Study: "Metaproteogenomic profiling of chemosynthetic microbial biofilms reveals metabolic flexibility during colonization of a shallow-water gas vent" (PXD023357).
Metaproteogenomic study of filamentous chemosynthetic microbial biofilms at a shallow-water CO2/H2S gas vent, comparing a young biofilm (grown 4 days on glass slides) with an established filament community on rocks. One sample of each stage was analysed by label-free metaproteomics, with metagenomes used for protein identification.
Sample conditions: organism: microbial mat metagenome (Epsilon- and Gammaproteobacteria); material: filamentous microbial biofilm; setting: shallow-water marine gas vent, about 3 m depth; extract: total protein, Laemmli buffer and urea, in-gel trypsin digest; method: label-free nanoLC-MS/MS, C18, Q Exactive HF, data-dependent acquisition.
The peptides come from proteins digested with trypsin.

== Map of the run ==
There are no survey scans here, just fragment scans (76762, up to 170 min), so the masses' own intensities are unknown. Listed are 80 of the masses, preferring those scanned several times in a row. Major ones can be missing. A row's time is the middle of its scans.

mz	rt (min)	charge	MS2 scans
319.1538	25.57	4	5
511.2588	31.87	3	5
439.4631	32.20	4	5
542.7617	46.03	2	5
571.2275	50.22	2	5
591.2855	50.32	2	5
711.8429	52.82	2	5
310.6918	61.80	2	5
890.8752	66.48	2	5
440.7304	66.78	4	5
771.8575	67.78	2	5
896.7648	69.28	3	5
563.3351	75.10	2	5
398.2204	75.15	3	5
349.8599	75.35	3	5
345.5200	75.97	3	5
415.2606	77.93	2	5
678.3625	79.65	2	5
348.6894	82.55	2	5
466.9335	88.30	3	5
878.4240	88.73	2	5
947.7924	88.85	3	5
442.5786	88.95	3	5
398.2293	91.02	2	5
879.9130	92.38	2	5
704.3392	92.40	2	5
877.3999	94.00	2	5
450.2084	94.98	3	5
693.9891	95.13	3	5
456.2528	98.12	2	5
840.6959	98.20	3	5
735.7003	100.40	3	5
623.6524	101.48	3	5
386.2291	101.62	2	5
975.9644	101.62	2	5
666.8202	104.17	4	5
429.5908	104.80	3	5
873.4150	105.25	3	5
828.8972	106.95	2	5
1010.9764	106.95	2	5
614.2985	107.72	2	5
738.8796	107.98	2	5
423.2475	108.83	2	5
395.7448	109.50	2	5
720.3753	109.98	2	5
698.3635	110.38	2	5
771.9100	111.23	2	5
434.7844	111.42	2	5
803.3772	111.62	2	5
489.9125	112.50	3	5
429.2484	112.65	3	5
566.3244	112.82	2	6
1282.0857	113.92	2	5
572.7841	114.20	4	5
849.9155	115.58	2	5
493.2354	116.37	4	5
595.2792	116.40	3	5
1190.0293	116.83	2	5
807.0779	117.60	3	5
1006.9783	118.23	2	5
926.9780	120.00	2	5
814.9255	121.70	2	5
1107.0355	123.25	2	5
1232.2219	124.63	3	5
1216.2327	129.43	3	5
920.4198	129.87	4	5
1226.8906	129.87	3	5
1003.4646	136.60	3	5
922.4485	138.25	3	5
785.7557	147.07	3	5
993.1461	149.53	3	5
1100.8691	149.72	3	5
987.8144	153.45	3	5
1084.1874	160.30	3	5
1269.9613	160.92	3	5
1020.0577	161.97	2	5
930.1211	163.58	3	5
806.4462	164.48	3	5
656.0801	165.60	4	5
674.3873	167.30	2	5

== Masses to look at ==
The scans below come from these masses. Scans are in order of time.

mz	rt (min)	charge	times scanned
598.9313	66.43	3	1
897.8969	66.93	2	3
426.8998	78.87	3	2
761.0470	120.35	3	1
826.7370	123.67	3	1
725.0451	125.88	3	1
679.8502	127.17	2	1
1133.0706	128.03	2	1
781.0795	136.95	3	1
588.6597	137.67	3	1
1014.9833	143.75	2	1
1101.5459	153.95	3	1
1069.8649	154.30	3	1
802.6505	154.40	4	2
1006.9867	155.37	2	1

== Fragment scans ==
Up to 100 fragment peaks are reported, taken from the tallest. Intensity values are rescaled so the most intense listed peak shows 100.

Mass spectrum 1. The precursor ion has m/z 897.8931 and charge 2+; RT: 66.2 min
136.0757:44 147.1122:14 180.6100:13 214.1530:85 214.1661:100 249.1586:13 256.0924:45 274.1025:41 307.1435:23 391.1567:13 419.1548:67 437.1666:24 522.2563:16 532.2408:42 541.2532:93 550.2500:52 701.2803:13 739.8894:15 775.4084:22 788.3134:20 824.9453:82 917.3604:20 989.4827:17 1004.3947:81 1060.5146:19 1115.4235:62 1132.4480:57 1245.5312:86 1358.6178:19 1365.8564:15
Best match: DGTYLLQSESC(+57.02)PHC(+57.02)K
Match confidence: 99%
Close rivals: none found
Peak identities: {"136.0757": "Y immonium", "147.1122": "y1", "256.0924": "b3-H2O", "274.1025": "b3", "307.1435": "y2", "419.1548": "b4-H2O", "437.1666": "b4", "522.2563": "a5", "532.2408": "b5-H2O", "541.2532": "y4", "550.2500": "b5", "701.2803": "y5", "788.3134": "y6", "917.3604": "y7", "1004.3947": "y8", "1115.4235": "y9-NH3", "1132.4480": "y9", "1245.5312": "y10", "1358.6178": "y11"}

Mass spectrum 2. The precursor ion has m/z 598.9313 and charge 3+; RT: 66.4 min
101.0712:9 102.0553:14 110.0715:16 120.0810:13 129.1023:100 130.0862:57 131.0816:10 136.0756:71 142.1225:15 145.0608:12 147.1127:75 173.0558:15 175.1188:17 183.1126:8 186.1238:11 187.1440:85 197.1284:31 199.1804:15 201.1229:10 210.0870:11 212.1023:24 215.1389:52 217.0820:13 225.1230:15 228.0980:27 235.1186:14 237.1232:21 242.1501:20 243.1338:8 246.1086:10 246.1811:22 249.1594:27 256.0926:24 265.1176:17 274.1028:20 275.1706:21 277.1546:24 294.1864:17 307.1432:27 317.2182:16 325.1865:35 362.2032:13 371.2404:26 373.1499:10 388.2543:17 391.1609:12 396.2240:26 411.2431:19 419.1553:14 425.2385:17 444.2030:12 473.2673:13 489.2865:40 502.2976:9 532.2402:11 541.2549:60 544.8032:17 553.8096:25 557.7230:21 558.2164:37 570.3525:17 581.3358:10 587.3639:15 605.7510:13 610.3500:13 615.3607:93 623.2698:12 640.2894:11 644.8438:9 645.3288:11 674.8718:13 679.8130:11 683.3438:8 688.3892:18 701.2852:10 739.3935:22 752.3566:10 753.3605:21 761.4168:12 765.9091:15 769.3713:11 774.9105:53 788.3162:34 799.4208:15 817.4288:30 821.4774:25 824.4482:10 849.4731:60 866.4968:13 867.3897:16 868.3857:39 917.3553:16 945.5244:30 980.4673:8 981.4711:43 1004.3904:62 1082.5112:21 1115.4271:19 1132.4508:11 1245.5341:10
The same neutral mass as scan 1, in a different charge state and at about the same time. The peaks in common include scan 1's y2, y4, y5, y6, y7, y8, y9 and y10.
Best match: DGTYLLQSESC(+57.02)PHC(+57.02)K
Match confidence: 99%
Close rivals: none found
Peak identities: {"101.0712": "Q immonium", "102.0553": "E immonium", "110.0715": "H immonium", "129.1023": "y1-H2O", "130.0862": "y1-NH3", "136.0756": "Y immonium", "145.0608": "a2", "147.1127": "y1", "173.0558": "b2", "246.1086": "a3", "256.0926": "b3-H2O", "274.1028": "b3", "307.1432": "y2", "419.1553": "b4-H2O", "444.2030": "y3", "532.2402": "b5-H2O", "541.2549": "y4", "557.7230": "y9-H2O++", "558.2164": "y9-NH3++", "623.2698": "y10++", "645.3288": "b6-H2O", "679.8130": "y11++", "701.2852": "y5", "788.3162": "y6", "917.3553": "y7", "1004.3904": "y8", "1115.4271": "y9-NH3", "1132.4508": "y9", "1245.5341": "y10"}

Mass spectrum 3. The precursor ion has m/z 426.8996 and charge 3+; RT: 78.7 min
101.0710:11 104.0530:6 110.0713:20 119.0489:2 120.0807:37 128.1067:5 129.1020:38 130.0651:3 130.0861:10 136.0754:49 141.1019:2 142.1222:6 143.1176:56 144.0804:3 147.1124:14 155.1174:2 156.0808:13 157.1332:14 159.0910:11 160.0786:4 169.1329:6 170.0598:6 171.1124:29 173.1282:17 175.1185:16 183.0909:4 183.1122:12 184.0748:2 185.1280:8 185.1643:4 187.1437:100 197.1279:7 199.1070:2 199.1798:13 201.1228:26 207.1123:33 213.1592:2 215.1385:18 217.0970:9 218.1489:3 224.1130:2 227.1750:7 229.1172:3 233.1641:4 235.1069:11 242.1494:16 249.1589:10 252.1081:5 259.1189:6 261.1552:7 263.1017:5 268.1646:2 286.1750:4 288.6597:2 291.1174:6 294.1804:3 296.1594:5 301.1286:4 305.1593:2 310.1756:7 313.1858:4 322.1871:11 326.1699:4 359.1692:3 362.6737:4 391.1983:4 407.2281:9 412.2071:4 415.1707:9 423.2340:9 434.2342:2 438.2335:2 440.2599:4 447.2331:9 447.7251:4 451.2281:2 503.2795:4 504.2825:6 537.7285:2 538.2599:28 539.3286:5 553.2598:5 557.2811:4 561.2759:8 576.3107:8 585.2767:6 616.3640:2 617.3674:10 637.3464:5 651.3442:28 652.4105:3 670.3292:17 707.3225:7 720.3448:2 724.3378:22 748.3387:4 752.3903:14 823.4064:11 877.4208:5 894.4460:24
Best match: TLAVAVYNHYK
Match confidence: 99%
Close rivals: none found
Peak identities: {"110.0713": "H immonium", "129.1020": "y1-H2O", "130.0861": "y1-NH3", "136.0754": "Y immonium", "147.1124": "y1", "187.1437": "a2", "197.1279": "b2-H2O", "215.1385": "b2", "242.1494": "AVA internal", "268.1646": "b3-H2O", "286.1750": "b3", "310.1756": "y2", "362.6737": "y5++", "412.2071": "y6++", "415.1707": "YNH internal", "447.2331": "y3", "447.7251": "y7++", "561.2759": "y4", "724.3378": "y5", "823.4064": "y6", "877.4208": "y7-NH3", "894.4460": "y7"}

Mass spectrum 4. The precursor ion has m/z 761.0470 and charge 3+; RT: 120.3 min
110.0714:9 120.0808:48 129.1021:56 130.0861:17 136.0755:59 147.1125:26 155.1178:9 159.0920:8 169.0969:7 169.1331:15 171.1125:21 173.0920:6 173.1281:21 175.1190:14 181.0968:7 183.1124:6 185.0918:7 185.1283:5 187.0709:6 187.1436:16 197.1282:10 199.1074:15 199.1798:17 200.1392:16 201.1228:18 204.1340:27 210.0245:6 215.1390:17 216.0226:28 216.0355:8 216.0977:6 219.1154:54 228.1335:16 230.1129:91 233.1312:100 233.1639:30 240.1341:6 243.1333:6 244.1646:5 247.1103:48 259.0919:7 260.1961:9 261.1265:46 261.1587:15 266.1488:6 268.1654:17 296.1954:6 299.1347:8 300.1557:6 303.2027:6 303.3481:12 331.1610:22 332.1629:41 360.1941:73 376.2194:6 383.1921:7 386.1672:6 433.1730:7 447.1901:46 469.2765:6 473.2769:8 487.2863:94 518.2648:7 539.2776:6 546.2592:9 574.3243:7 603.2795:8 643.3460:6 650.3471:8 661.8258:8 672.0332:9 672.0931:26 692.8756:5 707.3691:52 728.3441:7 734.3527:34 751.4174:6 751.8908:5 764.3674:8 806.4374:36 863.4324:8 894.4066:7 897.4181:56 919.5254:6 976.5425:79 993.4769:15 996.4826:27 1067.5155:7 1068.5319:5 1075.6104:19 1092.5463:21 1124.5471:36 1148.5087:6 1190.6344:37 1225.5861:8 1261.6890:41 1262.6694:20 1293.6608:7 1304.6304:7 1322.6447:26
Best match: M(+15.99)LVLTSPSNPTGAVYSEEELK
Match confidence: 99%
Close rivals: none found
Peak identities: {"129.1021": "y1-H2O", "130.0861": "y1-NH3", "136.0755": "Y immonium", "147.1125": "y1", "197.1282": "b2-CH4SO", "228.1335": "GAV internal", "230.1129": "TGA internal", "233.1312": "a2", "260.1961": "y2", "261.1265": "b2", "296.1954": "b3-CH4SO", "299.1347": "PSN internal", "360.1941": "b3", "386.1672": "SPSN internal", "473.2769": "b4", "574.3243": "b5", "643.3460": "b6-H2O", "661.8258": "y12++", "734.3527": "y6", "897.4181": "y7", "996.4826": "y8", "1067.5155": "y9", "1124.5471": "y10", "1225.5861": "y11", "1304.6304": "y12-H2O", "1322.6447": "y12"}
Probable co-eluting peptide: M(+15.99)IADVGLVGYPSVGK, charge 2, m/z 761.40; its peaks: y2 204.1340, y3 303.2027, b3 332.1629, b4 447.1901, y5 487.2863, b5 546.2592, b6 603.2795, y6 650.3471, y7 707.3691, y8 806.4374, y9 919.5254, y10 976.5425, y11 1075.6104, y12 1190.6344

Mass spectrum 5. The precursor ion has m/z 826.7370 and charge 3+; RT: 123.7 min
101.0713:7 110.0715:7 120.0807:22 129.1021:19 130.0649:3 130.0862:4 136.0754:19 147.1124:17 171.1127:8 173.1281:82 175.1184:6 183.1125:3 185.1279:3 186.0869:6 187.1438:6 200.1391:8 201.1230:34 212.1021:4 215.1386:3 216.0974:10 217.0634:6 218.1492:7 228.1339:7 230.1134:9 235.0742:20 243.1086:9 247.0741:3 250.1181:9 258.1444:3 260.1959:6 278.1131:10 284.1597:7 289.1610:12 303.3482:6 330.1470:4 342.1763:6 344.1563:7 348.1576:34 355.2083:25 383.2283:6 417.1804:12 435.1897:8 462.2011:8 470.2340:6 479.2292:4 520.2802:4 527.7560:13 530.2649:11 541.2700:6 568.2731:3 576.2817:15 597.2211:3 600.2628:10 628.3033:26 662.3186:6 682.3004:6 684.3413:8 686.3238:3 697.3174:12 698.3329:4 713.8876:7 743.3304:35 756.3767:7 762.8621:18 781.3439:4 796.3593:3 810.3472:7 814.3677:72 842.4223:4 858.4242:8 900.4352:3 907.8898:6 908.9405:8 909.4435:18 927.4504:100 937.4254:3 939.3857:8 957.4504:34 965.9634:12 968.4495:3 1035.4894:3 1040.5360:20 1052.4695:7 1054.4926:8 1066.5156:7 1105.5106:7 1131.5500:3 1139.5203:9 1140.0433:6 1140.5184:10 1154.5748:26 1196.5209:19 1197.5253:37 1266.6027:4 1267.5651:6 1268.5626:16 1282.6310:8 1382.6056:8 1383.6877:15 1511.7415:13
Best match: TVM(+15.99)SLNTGFGATQNILADSAS(+27.99)HAK
Match confidence: 90%
Close rivals: none found
Peak identities: {"101.0713": "Q immonium", "110.0715": "H immonium", "120.0807": "F immonium", "129.1021": "y1-H2O", "130.0862": "y1-NH3", "147.1124": "y1", "173.1281": "a2", "183.1125": "b2-H2O", "185.1279": "LA internal", "200.1391": "y2-H2O", "201.1230": "b2", "212.1021": "TQ-H2O internal", "216.0974": "NT internal", "217.0634": "M(+15.99)S-H2O internal", "218.1492": "y2", "228.1339": "LN internal", "230.1134": "TQ internal", "235.0742": "M(+15.99)S internal", "243.1086": "QN internal", "284.1597": "b3-CH4SO", "330.1470": "b3-H2O", "344.1563": "TQN internal", "348.1576": "b3", "355.2083": "y3", "417.1804": "b4-H2O", "435.1897": "b4", "462.2011": "M(+15.99)SLN internal", "470.2340": "y4", "530.2649": "b5-H2O", "541.2700": "y5", "628.3033": "y6", "662.3186": "b6", "743.3304": "y7", "756.3767": "y15++", "796.3593": "y8-H2O", "814.3677": "y8", "858.4242": "y17++", "900.4352": "y18-NH3++", "908.9405": "y18++", "909.4435": "y9-H2O", "927.4504": "y9", "957.4504": "y19-NH3++", "965.9634": "y19++", "1040.5360": "y10", "1154.5748": "y11", "1282.6310": "y12", "1383.6877": "y13", "1511.7415": "y15"}

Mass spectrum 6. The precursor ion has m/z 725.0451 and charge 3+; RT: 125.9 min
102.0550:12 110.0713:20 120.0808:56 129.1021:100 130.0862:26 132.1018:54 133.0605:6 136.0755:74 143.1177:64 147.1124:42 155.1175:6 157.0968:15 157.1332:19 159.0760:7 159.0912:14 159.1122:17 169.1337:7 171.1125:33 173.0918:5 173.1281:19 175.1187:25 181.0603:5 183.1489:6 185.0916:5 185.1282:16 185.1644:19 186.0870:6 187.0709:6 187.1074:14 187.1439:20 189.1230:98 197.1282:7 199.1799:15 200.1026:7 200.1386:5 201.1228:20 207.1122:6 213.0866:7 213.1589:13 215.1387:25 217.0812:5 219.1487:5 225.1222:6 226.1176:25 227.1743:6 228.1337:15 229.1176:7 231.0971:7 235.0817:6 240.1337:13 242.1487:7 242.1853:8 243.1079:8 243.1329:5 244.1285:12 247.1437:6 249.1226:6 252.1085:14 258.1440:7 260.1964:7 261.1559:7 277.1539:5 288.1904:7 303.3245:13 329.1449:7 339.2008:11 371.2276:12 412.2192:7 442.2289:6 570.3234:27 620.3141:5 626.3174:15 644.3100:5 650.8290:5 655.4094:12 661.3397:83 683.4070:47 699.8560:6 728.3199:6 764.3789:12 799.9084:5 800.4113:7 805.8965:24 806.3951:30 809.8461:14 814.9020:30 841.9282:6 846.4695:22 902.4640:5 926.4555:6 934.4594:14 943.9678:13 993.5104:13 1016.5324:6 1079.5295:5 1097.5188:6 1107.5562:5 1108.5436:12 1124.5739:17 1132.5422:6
Best match: KIEAQIYM(+15.99)NKYETLGSVGL
Match confidence: 99%
Close rivals: none found
Peak identities: {"102.0550": "E immonium", "132.1018": "y1", "136.0755": "Y immonium", "171.1125": "y2-H2O", "189.1230": "y2", "226.1176": "GSV-H2O internal", "240.1337": "LGS-H2O internal", "242.1853": "b2", "244.1285": "GSV internal", "258.1440": "LGS internal", "277.1539": "b5-NH3++", "288.1904": "y3", "329.1449": "EAQ internal", "371.2276": "b3", "442.2289": "IEAQ internal", "570.3234": "b5", "655.4094": "a6", "683.4070": "b6", "699.8560": "b11++", "764.3789": "b12++", "805.8965": "b13-H2O++", "806.3951": "b13-NH3++", "814.9020": "b13++", "846.4695": "b7", "934.4594": "b16-H2O++", "993.5104": "b8", "1107.5562": "b9"}

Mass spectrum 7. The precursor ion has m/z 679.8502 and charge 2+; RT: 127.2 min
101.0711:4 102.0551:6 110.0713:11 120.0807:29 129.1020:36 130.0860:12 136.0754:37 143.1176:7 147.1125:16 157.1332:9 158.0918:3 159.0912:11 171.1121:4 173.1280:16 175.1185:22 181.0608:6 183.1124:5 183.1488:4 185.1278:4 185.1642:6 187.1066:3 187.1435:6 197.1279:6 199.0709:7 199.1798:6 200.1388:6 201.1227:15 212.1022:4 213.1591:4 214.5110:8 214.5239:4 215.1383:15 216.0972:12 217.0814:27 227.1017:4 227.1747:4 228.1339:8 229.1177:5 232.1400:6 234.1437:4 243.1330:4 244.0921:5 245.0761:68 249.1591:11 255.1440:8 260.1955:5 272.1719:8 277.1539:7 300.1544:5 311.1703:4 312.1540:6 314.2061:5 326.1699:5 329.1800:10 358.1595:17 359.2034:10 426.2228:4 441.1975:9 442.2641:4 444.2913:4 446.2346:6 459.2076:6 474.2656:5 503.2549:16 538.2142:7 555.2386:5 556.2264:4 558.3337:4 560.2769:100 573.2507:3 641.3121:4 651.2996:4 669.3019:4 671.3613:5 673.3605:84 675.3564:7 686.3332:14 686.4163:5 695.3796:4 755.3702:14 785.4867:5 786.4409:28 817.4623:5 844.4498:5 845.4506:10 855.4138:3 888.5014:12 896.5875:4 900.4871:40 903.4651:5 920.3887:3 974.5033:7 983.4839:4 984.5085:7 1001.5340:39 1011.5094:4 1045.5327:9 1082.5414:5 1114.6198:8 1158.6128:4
Best match: SELENLLQQER
Match confidence: 95%
Close rivals: none found
Peak identities: {"101.0711": "Q immonium", "102.0551": "E immonium", "158.0918": "y1-NH3", "175.1185": "y1", "199.0709": "b2-H2O", "217.0814": "b2", "312.1540": "b3-H2O", "441.1975": "b4-H2O", "459.2076": "b4", "555.2386": "b5-H2O", "556.2264": "b5-NH3", "560.2769": "y4", "573.2507": "b5", "669.3019": "b6-NH3", "673.3605": "y5", "686.3332": "b6", "786.4409": "y6", "900.4871": "y7", "1011.5094": "y8-H2O"}

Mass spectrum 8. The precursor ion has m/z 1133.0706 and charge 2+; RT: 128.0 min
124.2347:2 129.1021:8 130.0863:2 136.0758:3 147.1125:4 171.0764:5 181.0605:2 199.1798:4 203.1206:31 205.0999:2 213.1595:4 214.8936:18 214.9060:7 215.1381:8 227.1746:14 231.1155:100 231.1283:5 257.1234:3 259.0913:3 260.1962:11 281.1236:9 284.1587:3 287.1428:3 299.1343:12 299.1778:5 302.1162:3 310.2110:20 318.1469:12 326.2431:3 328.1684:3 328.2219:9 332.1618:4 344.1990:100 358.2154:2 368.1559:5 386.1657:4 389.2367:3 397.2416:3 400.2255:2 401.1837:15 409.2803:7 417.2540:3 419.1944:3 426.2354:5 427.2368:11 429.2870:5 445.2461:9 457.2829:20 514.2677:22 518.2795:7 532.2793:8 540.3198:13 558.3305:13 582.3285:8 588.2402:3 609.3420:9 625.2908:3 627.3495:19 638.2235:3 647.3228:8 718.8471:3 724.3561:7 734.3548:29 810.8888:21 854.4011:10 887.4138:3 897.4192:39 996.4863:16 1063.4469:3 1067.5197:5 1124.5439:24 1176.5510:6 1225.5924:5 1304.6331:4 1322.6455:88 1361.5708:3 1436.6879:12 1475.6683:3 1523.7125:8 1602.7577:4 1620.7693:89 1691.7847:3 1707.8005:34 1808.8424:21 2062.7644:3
Against scan 4, this peptide measures about 15.99 Da lighter. Shared peaks include that scan's y2, y6, y7, y8, y9, y10, y11 and y12. Shifted by that mass: that scan's b3 to 344.1990, b4 to 457.2829, b5 to 558.3305.
Best match: MLVLTSPSNPTGAVYSEEELK
Match confidence: 95%
Close rivals: none found
Peak identities: {"129.1021": "y1-H2O", "130.0863": "y1-NH3", "136.0758": "Y immonium", "147.1125": "y1", "213.1595": "LV internal", "215.1381": "LT internal", "259.0913": "EE internal", "260.1962": "y2", "281.1236": "PSN-H2O internal", "299.1343": "PSN internal", "326.2431": "LVL internal", "344.1990": "b3", "386.1657": "SPSN internal", "389.2367": "y3", "426.2354": "PTGAV internal", "429.2870": "a4", "457.2829": "b4", "518.2795": "y4", "540.3198": "b5-H2O", "558.3305": "b5", "627.3495": "b6-H2O", "647.3228": "y5", "718.8471": "y13++", "734.3548": "y6", "810.8888": "y15++", "854.4011": "y16++", "897.4192": "y7", "996.4863": "y8", "1067.5197": "y9", "1124.5439": "y10", "1225.5924": "y11", "1304.6331": "y12-H2O", "1322.6455": "y12", "1436.6879": "y13", "1523.7125": "y14", "1602.7577": "y15-H2O", "1620.7693": "y15", "1707.8005": "y16", "1808.8424": "y17"}

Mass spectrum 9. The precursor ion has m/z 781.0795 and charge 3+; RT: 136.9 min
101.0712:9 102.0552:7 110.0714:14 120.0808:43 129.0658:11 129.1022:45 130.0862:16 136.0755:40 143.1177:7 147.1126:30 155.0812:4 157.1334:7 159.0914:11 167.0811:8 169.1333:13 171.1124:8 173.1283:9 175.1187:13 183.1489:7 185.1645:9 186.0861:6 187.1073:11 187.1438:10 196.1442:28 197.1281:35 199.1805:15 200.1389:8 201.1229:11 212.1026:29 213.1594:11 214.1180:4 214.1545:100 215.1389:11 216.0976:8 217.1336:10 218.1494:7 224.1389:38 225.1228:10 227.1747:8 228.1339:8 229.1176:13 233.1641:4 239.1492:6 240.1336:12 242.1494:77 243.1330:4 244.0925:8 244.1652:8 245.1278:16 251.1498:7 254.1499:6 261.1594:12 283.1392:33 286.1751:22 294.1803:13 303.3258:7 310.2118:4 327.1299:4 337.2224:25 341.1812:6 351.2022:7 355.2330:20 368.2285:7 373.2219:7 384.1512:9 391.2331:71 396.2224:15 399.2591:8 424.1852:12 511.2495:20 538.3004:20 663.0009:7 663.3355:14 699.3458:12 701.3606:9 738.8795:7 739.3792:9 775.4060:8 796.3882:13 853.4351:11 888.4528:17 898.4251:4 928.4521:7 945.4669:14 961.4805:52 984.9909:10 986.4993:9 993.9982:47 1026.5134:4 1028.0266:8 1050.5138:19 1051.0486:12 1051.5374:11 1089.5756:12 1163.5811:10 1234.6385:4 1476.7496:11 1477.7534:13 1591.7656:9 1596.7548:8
Best match: no peptide assigned

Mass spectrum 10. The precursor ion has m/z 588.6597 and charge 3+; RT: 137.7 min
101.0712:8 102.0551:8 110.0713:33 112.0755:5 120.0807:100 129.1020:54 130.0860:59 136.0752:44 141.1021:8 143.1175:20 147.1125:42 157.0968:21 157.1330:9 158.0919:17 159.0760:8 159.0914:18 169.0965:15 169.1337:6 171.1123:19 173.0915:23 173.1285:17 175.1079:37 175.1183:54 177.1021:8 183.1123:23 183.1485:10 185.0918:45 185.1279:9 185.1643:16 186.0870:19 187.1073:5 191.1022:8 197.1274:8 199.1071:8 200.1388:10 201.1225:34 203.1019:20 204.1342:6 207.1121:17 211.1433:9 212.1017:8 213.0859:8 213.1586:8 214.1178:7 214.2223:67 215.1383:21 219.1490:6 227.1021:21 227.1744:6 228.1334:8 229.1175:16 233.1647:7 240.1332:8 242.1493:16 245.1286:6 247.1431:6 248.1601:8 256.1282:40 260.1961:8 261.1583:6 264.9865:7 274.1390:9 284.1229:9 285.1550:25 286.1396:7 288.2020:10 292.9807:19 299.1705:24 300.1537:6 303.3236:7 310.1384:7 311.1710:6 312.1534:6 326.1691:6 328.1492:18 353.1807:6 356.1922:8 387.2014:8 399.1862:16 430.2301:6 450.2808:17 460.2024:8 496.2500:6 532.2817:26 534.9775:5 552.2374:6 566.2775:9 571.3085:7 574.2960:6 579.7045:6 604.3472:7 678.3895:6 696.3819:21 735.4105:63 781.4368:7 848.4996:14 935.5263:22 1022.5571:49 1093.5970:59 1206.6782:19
Best match: TTAVNALASSLGLN(+0.98)FKR
Match confidence: 98%
Close rivals: none found
Peak identities: {"120.0807": "F immonium", "158.0919": "y1-NH3", "175.1079": "a2", "175.1183": "y1", "185.0918": "b2-H2O", "203.1019": "b2", "256.1282": "b3-H2O", "274.1390": "b3", "285.1550": "AVN internal", "286.1396": "GLN(+0.98) internal", "299.1705": "NAL internal", "356.1922": "AVNA internal", "450.2808": "y3", "678.3895": "y5", "696.3819": "y13++", "735.4105": "y6", "781.4368": "y15++", "848.4996": "y7", "935.5263": "y8", "1022.5571": "y9", "1093.5970": "y10", "1206.6782": "y11"}

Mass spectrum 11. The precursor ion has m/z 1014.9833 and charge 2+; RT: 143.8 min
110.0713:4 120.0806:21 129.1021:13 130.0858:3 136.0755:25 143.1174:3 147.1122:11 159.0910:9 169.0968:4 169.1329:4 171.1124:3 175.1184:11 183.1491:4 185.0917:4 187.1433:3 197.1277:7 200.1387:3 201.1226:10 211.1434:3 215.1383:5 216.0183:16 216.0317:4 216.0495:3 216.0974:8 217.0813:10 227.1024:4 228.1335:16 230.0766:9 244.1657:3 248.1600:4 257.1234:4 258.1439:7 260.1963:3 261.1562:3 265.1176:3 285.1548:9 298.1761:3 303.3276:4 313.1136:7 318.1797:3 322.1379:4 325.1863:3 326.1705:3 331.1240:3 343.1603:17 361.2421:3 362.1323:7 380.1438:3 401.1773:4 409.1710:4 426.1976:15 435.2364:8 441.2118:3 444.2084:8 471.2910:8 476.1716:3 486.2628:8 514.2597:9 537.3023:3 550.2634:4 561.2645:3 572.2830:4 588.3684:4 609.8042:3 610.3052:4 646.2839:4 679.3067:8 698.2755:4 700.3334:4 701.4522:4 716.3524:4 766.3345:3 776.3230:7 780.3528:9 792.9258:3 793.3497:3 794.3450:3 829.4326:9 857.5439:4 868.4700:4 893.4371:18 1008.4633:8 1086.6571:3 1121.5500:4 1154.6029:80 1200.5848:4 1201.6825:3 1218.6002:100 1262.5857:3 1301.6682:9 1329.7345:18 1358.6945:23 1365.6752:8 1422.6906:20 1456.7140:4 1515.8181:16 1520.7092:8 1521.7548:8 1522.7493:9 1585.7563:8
Best match: LNDTYGFPLDLTEDM(+15.99)LR
Match confidence: 99%
Close rivals: none found
Peak identities: {"120.0806": "F immonium", "136.0755": "Y immonium", "175.1184": "y1", "200.1387": "a2", "228.1335": "b2", "313.1136": "NDT-H2O internal", "322.1379": "TYG internal", "326.1705": "PLD internal", "331.1240": "NDT internal", "343.1603": "b3", "362.1323": "DTY-H2O internal", "380.1438": "DTY internal", "426.1976": "b4-H2O", "435.2364": "y3", "444.2084": "b4", "486.2628": "y4-CH4SO", "550.2634": "y4", "609.8042": "y10++", "610.3052": "y10++ 13C", "646.2839": "b6-H2O", "679.3067": "y5", "716.3524": "y6-CH4SO", "780.3528": "y6", "793.3497": "b7-H2O", "893.4371": "y7", "1008.4633": "y8", "1121.5500": "y9", "1154.6029": "y10-CH4SO", "1200.5848": "y10-H2O", "1218.6002": "y10", "1301.6682": "y11-CH4SO", "1358.6945": "y12-CH4SO", "1365.6752": "y11", "1422.6906": "y12", "1521.7548": "y13-CH4SO", "1522.7493": "y13-CH4SO 13C", "1585.7563": "y13"}

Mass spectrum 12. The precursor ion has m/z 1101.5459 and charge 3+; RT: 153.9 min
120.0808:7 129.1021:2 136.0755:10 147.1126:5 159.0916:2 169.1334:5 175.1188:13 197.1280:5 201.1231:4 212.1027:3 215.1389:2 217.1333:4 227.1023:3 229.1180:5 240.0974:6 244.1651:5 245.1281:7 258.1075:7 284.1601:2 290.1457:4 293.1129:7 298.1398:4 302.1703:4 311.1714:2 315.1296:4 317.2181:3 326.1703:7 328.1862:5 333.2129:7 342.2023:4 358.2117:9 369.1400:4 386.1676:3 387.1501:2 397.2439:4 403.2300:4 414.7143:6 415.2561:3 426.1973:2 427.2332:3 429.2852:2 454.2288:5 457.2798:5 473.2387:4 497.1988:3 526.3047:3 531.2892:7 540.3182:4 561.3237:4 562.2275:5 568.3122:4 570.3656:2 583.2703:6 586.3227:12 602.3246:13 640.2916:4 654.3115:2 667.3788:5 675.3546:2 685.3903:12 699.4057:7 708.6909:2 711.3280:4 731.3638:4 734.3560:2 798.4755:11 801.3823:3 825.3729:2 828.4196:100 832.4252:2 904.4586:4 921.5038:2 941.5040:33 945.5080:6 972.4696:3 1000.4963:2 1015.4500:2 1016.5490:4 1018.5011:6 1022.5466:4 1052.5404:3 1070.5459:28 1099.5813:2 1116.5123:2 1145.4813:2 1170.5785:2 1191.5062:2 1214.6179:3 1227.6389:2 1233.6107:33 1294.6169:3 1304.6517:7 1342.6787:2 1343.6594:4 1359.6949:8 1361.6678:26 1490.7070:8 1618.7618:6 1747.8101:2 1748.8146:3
Best match: IDLPFLVM(+15.99)ATQNPVEQEGAYELPEAQLDR
Match confidence: 99%
Close rivals: none found
Peak identities: {"120.0808": "F immonium", "136.0755": "Y immonium", "169.1334": "PV-CO internal", "175.1188": "y1", "197.1280": "PV internal", "201.1231": "a2", "212.1027": "NP internal", "217.1333": "PF-CO internal", "227.1023": "PE internal", "229.1180": "b2", "240.0974": "EQ-H2O internal", "245.1281": "PF internal", "258.1075": "EQ internal", "290.1457": "y2", "293.1129": "YE internal", "298.1398": "PEA internal", "311.1714": "NPV internal", "315.1296": "QEG internal", "326.1703": "DLP internal", "342.2023": "b3", "358.2117": "LPF internal", "369.1400": "EQE-H2O internal", "386.1676": "QEGA internal", "387.1501": "EQE internal", "403.2300": "y3", "414.7143": "y7++", "426.1973": "PEAQ internal", "454.2288": "PVEQ internal", "457.2798": "PFLV internal", "473.2387": "DLPF internal", "531.2892": "y4", "568.3122": "b5-H2O", "583.2703": "PVEQE internal", "586.3227": "b5", "602.3246": "y5", "640.2916": "PVEQEG internal", "654.3115": "PEAQLD internal", "675.3546": "PFLVM(+15.99)A internal", "699.4057": "b6", "731.3638": "y6", "798.4755": "b7", "801.3823": "y14-NH3++", "828.4196": "y7", "941.5040": "y8", "945.5080": "b8", "972.4696": "y17++", "1016.5490": "b9", "1052.5404": "y9-H2O", "1070.5459": "y9", "1099.5813": "b10-H2O", "1227.6389": "b11-H2O", "1233.6107": "y10", "1304.6517": "y11", "1342.6787": "b12-NH3", "1343.6594": "y12-H2O", "1359.6949": "b12", "1361.6678": "y12", "1490.7070": "y13", "1618.7618": "y14", "1747.8101": "y15", "1748.8146": "y15 13C"}

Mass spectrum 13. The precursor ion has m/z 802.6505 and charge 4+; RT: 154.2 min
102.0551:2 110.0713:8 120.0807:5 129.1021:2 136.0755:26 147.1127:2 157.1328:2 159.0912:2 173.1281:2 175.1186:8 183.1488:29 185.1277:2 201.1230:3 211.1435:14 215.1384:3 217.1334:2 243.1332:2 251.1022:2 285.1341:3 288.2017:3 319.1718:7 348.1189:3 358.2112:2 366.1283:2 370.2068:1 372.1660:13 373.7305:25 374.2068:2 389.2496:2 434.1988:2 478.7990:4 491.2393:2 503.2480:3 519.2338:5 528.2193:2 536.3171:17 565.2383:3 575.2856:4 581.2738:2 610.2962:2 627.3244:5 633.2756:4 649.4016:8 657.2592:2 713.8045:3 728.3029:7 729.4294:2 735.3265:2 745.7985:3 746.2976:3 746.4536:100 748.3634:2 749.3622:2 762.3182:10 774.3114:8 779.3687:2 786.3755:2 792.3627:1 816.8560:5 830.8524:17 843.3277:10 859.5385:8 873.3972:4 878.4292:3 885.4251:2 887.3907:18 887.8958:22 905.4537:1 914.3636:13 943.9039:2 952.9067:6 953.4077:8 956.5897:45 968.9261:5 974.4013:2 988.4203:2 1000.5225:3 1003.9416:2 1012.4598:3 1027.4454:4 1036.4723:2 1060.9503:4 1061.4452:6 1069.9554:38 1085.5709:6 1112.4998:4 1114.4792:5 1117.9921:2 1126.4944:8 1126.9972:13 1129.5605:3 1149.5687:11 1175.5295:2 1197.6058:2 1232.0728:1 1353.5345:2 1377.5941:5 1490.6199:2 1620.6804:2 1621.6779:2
Best match: none found

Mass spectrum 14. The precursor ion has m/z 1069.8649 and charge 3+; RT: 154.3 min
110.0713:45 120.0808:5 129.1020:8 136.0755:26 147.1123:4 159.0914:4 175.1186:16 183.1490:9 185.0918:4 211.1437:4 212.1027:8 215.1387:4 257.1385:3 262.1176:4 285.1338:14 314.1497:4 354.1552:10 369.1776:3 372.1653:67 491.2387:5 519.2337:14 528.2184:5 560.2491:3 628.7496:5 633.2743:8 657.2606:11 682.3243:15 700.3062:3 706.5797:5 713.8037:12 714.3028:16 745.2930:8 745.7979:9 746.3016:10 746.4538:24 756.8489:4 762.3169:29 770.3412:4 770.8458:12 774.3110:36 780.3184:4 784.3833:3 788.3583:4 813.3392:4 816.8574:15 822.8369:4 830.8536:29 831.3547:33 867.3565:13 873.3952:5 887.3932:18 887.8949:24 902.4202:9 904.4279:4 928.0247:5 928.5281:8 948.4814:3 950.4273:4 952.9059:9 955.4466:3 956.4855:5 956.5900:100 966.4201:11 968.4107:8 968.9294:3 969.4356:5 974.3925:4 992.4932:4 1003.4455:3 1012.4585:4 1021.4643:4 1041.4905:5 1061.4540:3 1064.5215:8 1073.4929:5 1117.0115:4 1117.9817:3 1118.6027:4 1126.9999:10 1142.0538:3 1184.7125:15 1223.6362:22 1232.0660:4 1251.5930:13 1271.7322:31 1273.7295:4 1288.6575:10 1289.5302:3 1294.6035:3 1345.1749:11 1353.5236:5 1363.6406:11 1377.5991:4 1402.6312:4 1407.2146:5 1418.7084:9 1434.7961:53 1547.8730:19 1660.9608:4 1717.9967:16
Best match: not identified

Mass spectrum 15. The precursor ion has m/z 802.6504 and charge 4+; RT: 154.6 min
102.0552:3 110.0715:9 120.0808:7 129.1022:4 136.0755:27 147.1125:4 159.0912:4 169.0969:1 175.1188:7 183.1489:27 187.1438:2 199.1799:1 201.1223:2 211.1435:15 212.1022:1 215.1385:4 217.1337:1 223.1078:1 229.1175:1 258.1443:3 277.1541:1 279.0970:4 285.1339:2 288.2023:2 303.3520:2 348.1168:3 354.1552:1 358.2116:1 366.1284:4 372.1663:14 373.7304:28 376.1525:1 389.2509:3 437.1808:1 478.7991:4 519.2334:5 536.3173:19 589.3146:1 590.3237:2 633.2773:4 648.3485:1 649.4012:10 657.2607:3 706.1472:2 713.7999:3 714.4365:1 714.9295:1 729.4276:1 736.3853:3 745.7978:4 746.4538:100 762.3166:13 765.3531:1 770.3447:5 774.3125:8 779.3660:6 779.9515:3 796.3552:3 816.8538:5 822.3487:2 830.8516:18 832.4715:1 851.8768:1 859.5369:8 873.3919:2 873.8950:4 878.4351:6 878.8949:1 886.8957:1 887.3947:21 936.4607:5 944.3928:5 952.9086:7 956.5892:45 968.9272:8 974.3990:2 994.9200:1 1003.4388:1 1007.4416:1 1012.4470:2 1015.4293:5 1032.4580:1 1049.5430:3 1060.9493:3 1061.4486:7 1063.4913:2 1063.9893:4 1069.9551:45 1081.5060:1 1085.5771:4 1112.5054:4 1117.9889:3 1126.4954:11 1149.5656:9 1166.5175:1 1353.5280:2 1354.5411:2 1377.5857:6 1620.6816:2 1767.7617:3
Best match: not identified

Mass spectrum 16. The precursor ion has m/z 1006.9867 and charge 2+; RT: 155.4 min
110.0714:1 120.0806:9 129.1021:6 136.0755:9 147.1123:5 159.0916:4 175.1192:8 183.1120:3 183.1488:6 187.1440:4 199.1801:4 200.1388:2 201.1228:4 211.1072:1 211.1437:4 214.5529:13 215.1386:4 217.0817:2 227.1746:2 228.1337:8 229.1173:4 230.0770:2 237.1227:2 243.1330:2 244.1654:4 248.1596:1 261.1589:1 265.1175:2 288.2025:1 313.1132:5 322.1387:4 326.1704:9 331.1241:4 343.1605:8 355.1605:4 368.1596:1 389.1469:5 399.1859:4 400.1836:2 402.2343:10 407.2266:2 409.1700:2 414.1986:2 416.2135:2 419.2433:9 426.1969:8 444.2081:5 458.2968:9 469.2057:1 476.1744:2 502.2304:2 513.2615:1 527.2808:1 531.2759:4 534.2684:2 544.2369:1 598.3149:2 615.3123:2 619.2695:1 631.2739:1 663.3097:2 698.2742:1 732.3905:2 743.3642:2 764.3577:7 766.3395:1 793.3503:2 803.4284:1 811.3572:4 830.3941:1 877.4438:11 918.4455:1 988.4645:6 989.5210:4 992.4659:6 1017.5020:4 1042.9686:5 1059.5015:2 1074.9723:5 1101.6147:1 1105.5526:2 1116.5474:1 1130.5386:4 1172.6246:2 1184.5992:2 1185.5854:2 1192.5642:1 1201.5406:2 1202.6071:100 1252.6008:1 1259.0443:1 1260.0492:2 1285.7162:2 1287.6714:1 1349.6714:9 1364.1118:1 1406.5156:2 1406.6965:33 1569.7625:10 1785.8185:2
Compared with scan 11, this peptide measures about 15.99 Da lighter. Recurring here: scan 11's b2, b3, b4 and y1. Shifted by that mass: scan 11's y3 to 419.2433, y4 to 534.2684, y5 to 663.3097, y6 to 764.3577, y7 to 877.4438.
Best match: LNDTYGFPLDLTEDMLR
Match confidence: 99%
Close rivals: none found
Peak identities: {"120.0806": "F immonium", "136.0755": "Y immonium", "175.1192": "y1", "183.1488": "PL-CO internal", "187.1440": "LT-CO internal", "200.1388": "a2", "201.1228": "LD-CO internal", "211.1072": "b2-NH3", "211.1437": "PL internal", "215.1386": "LT internal", "217.0817": "DT internal", "228.1337": "b2", "229.1173": "LD internal", "230.0770": "ND internal", "237.1227": "TY-CO internal", "265.1175": "TY internal", "288.2025": "y2", "313.1132": "NDT-H2O internal", "322.1387": "TYG internal", "326.1704": "PLD internal", "331.1241": "NDT internal", "343.1605": "b3", "368.1596": "YGF internal", "416.2135": "a4", "419.2433": "y3", "426.1969": "b4-H2O", "444.2081": "b4", "469.2057": "TYGF internal", "534.2684": "y4", "663.3097": "y5", "764.3577": "y6", "793.3503": "b7-H2O", "811.3572": "b7", "877.4438": "y7", "992.4659": "y8", "1105.5526": "y9", "1184.5992": "y10-H2O", "1185.5854": "y10-NH3", "1202.6071": "y10", "1349.6714": "y11", "1406.6965": "y12", "1569.7625": "y13", "1785.8185": "y15"}

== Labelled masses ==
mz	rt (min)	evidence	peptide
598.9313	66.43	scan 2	DGTYLLQSESC(+57.02)PHC(+57.02)K
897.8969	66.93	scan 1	DGTYLLQSESC(+57.02)PHC(+57.02)K
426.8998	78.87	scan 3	TLAVAVYNHYK
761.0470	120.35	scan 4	M(+15.99)LVLTSPSNPTGAVYSEEELK
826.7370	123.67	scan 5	TVM(+15.99)SLNTGFGATQNILADSAS(+27.99)HAK
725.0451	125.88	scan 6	KIEAQIYM(+15.99)NKYETLGSVGL
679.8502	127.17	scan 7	SELENLLQQER
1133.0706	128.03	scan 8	MLVLTSPSNPTGAVYSEEELK
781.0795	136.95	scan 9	unknown
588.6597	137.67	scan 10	TTAVNALASSLGLN(+0.98)FKR
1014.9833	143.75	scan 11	LNDTYGFPLDLTEDM(+15.99)LR
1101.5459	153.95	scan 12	IDLPFLVM(+15.99)ATQNPVEQEGAYELPEAQLDR
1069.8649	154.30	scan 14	unknown
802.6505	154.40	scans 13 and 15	unknown
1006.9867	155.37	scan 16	LNDTYGFPLDLTEDMLR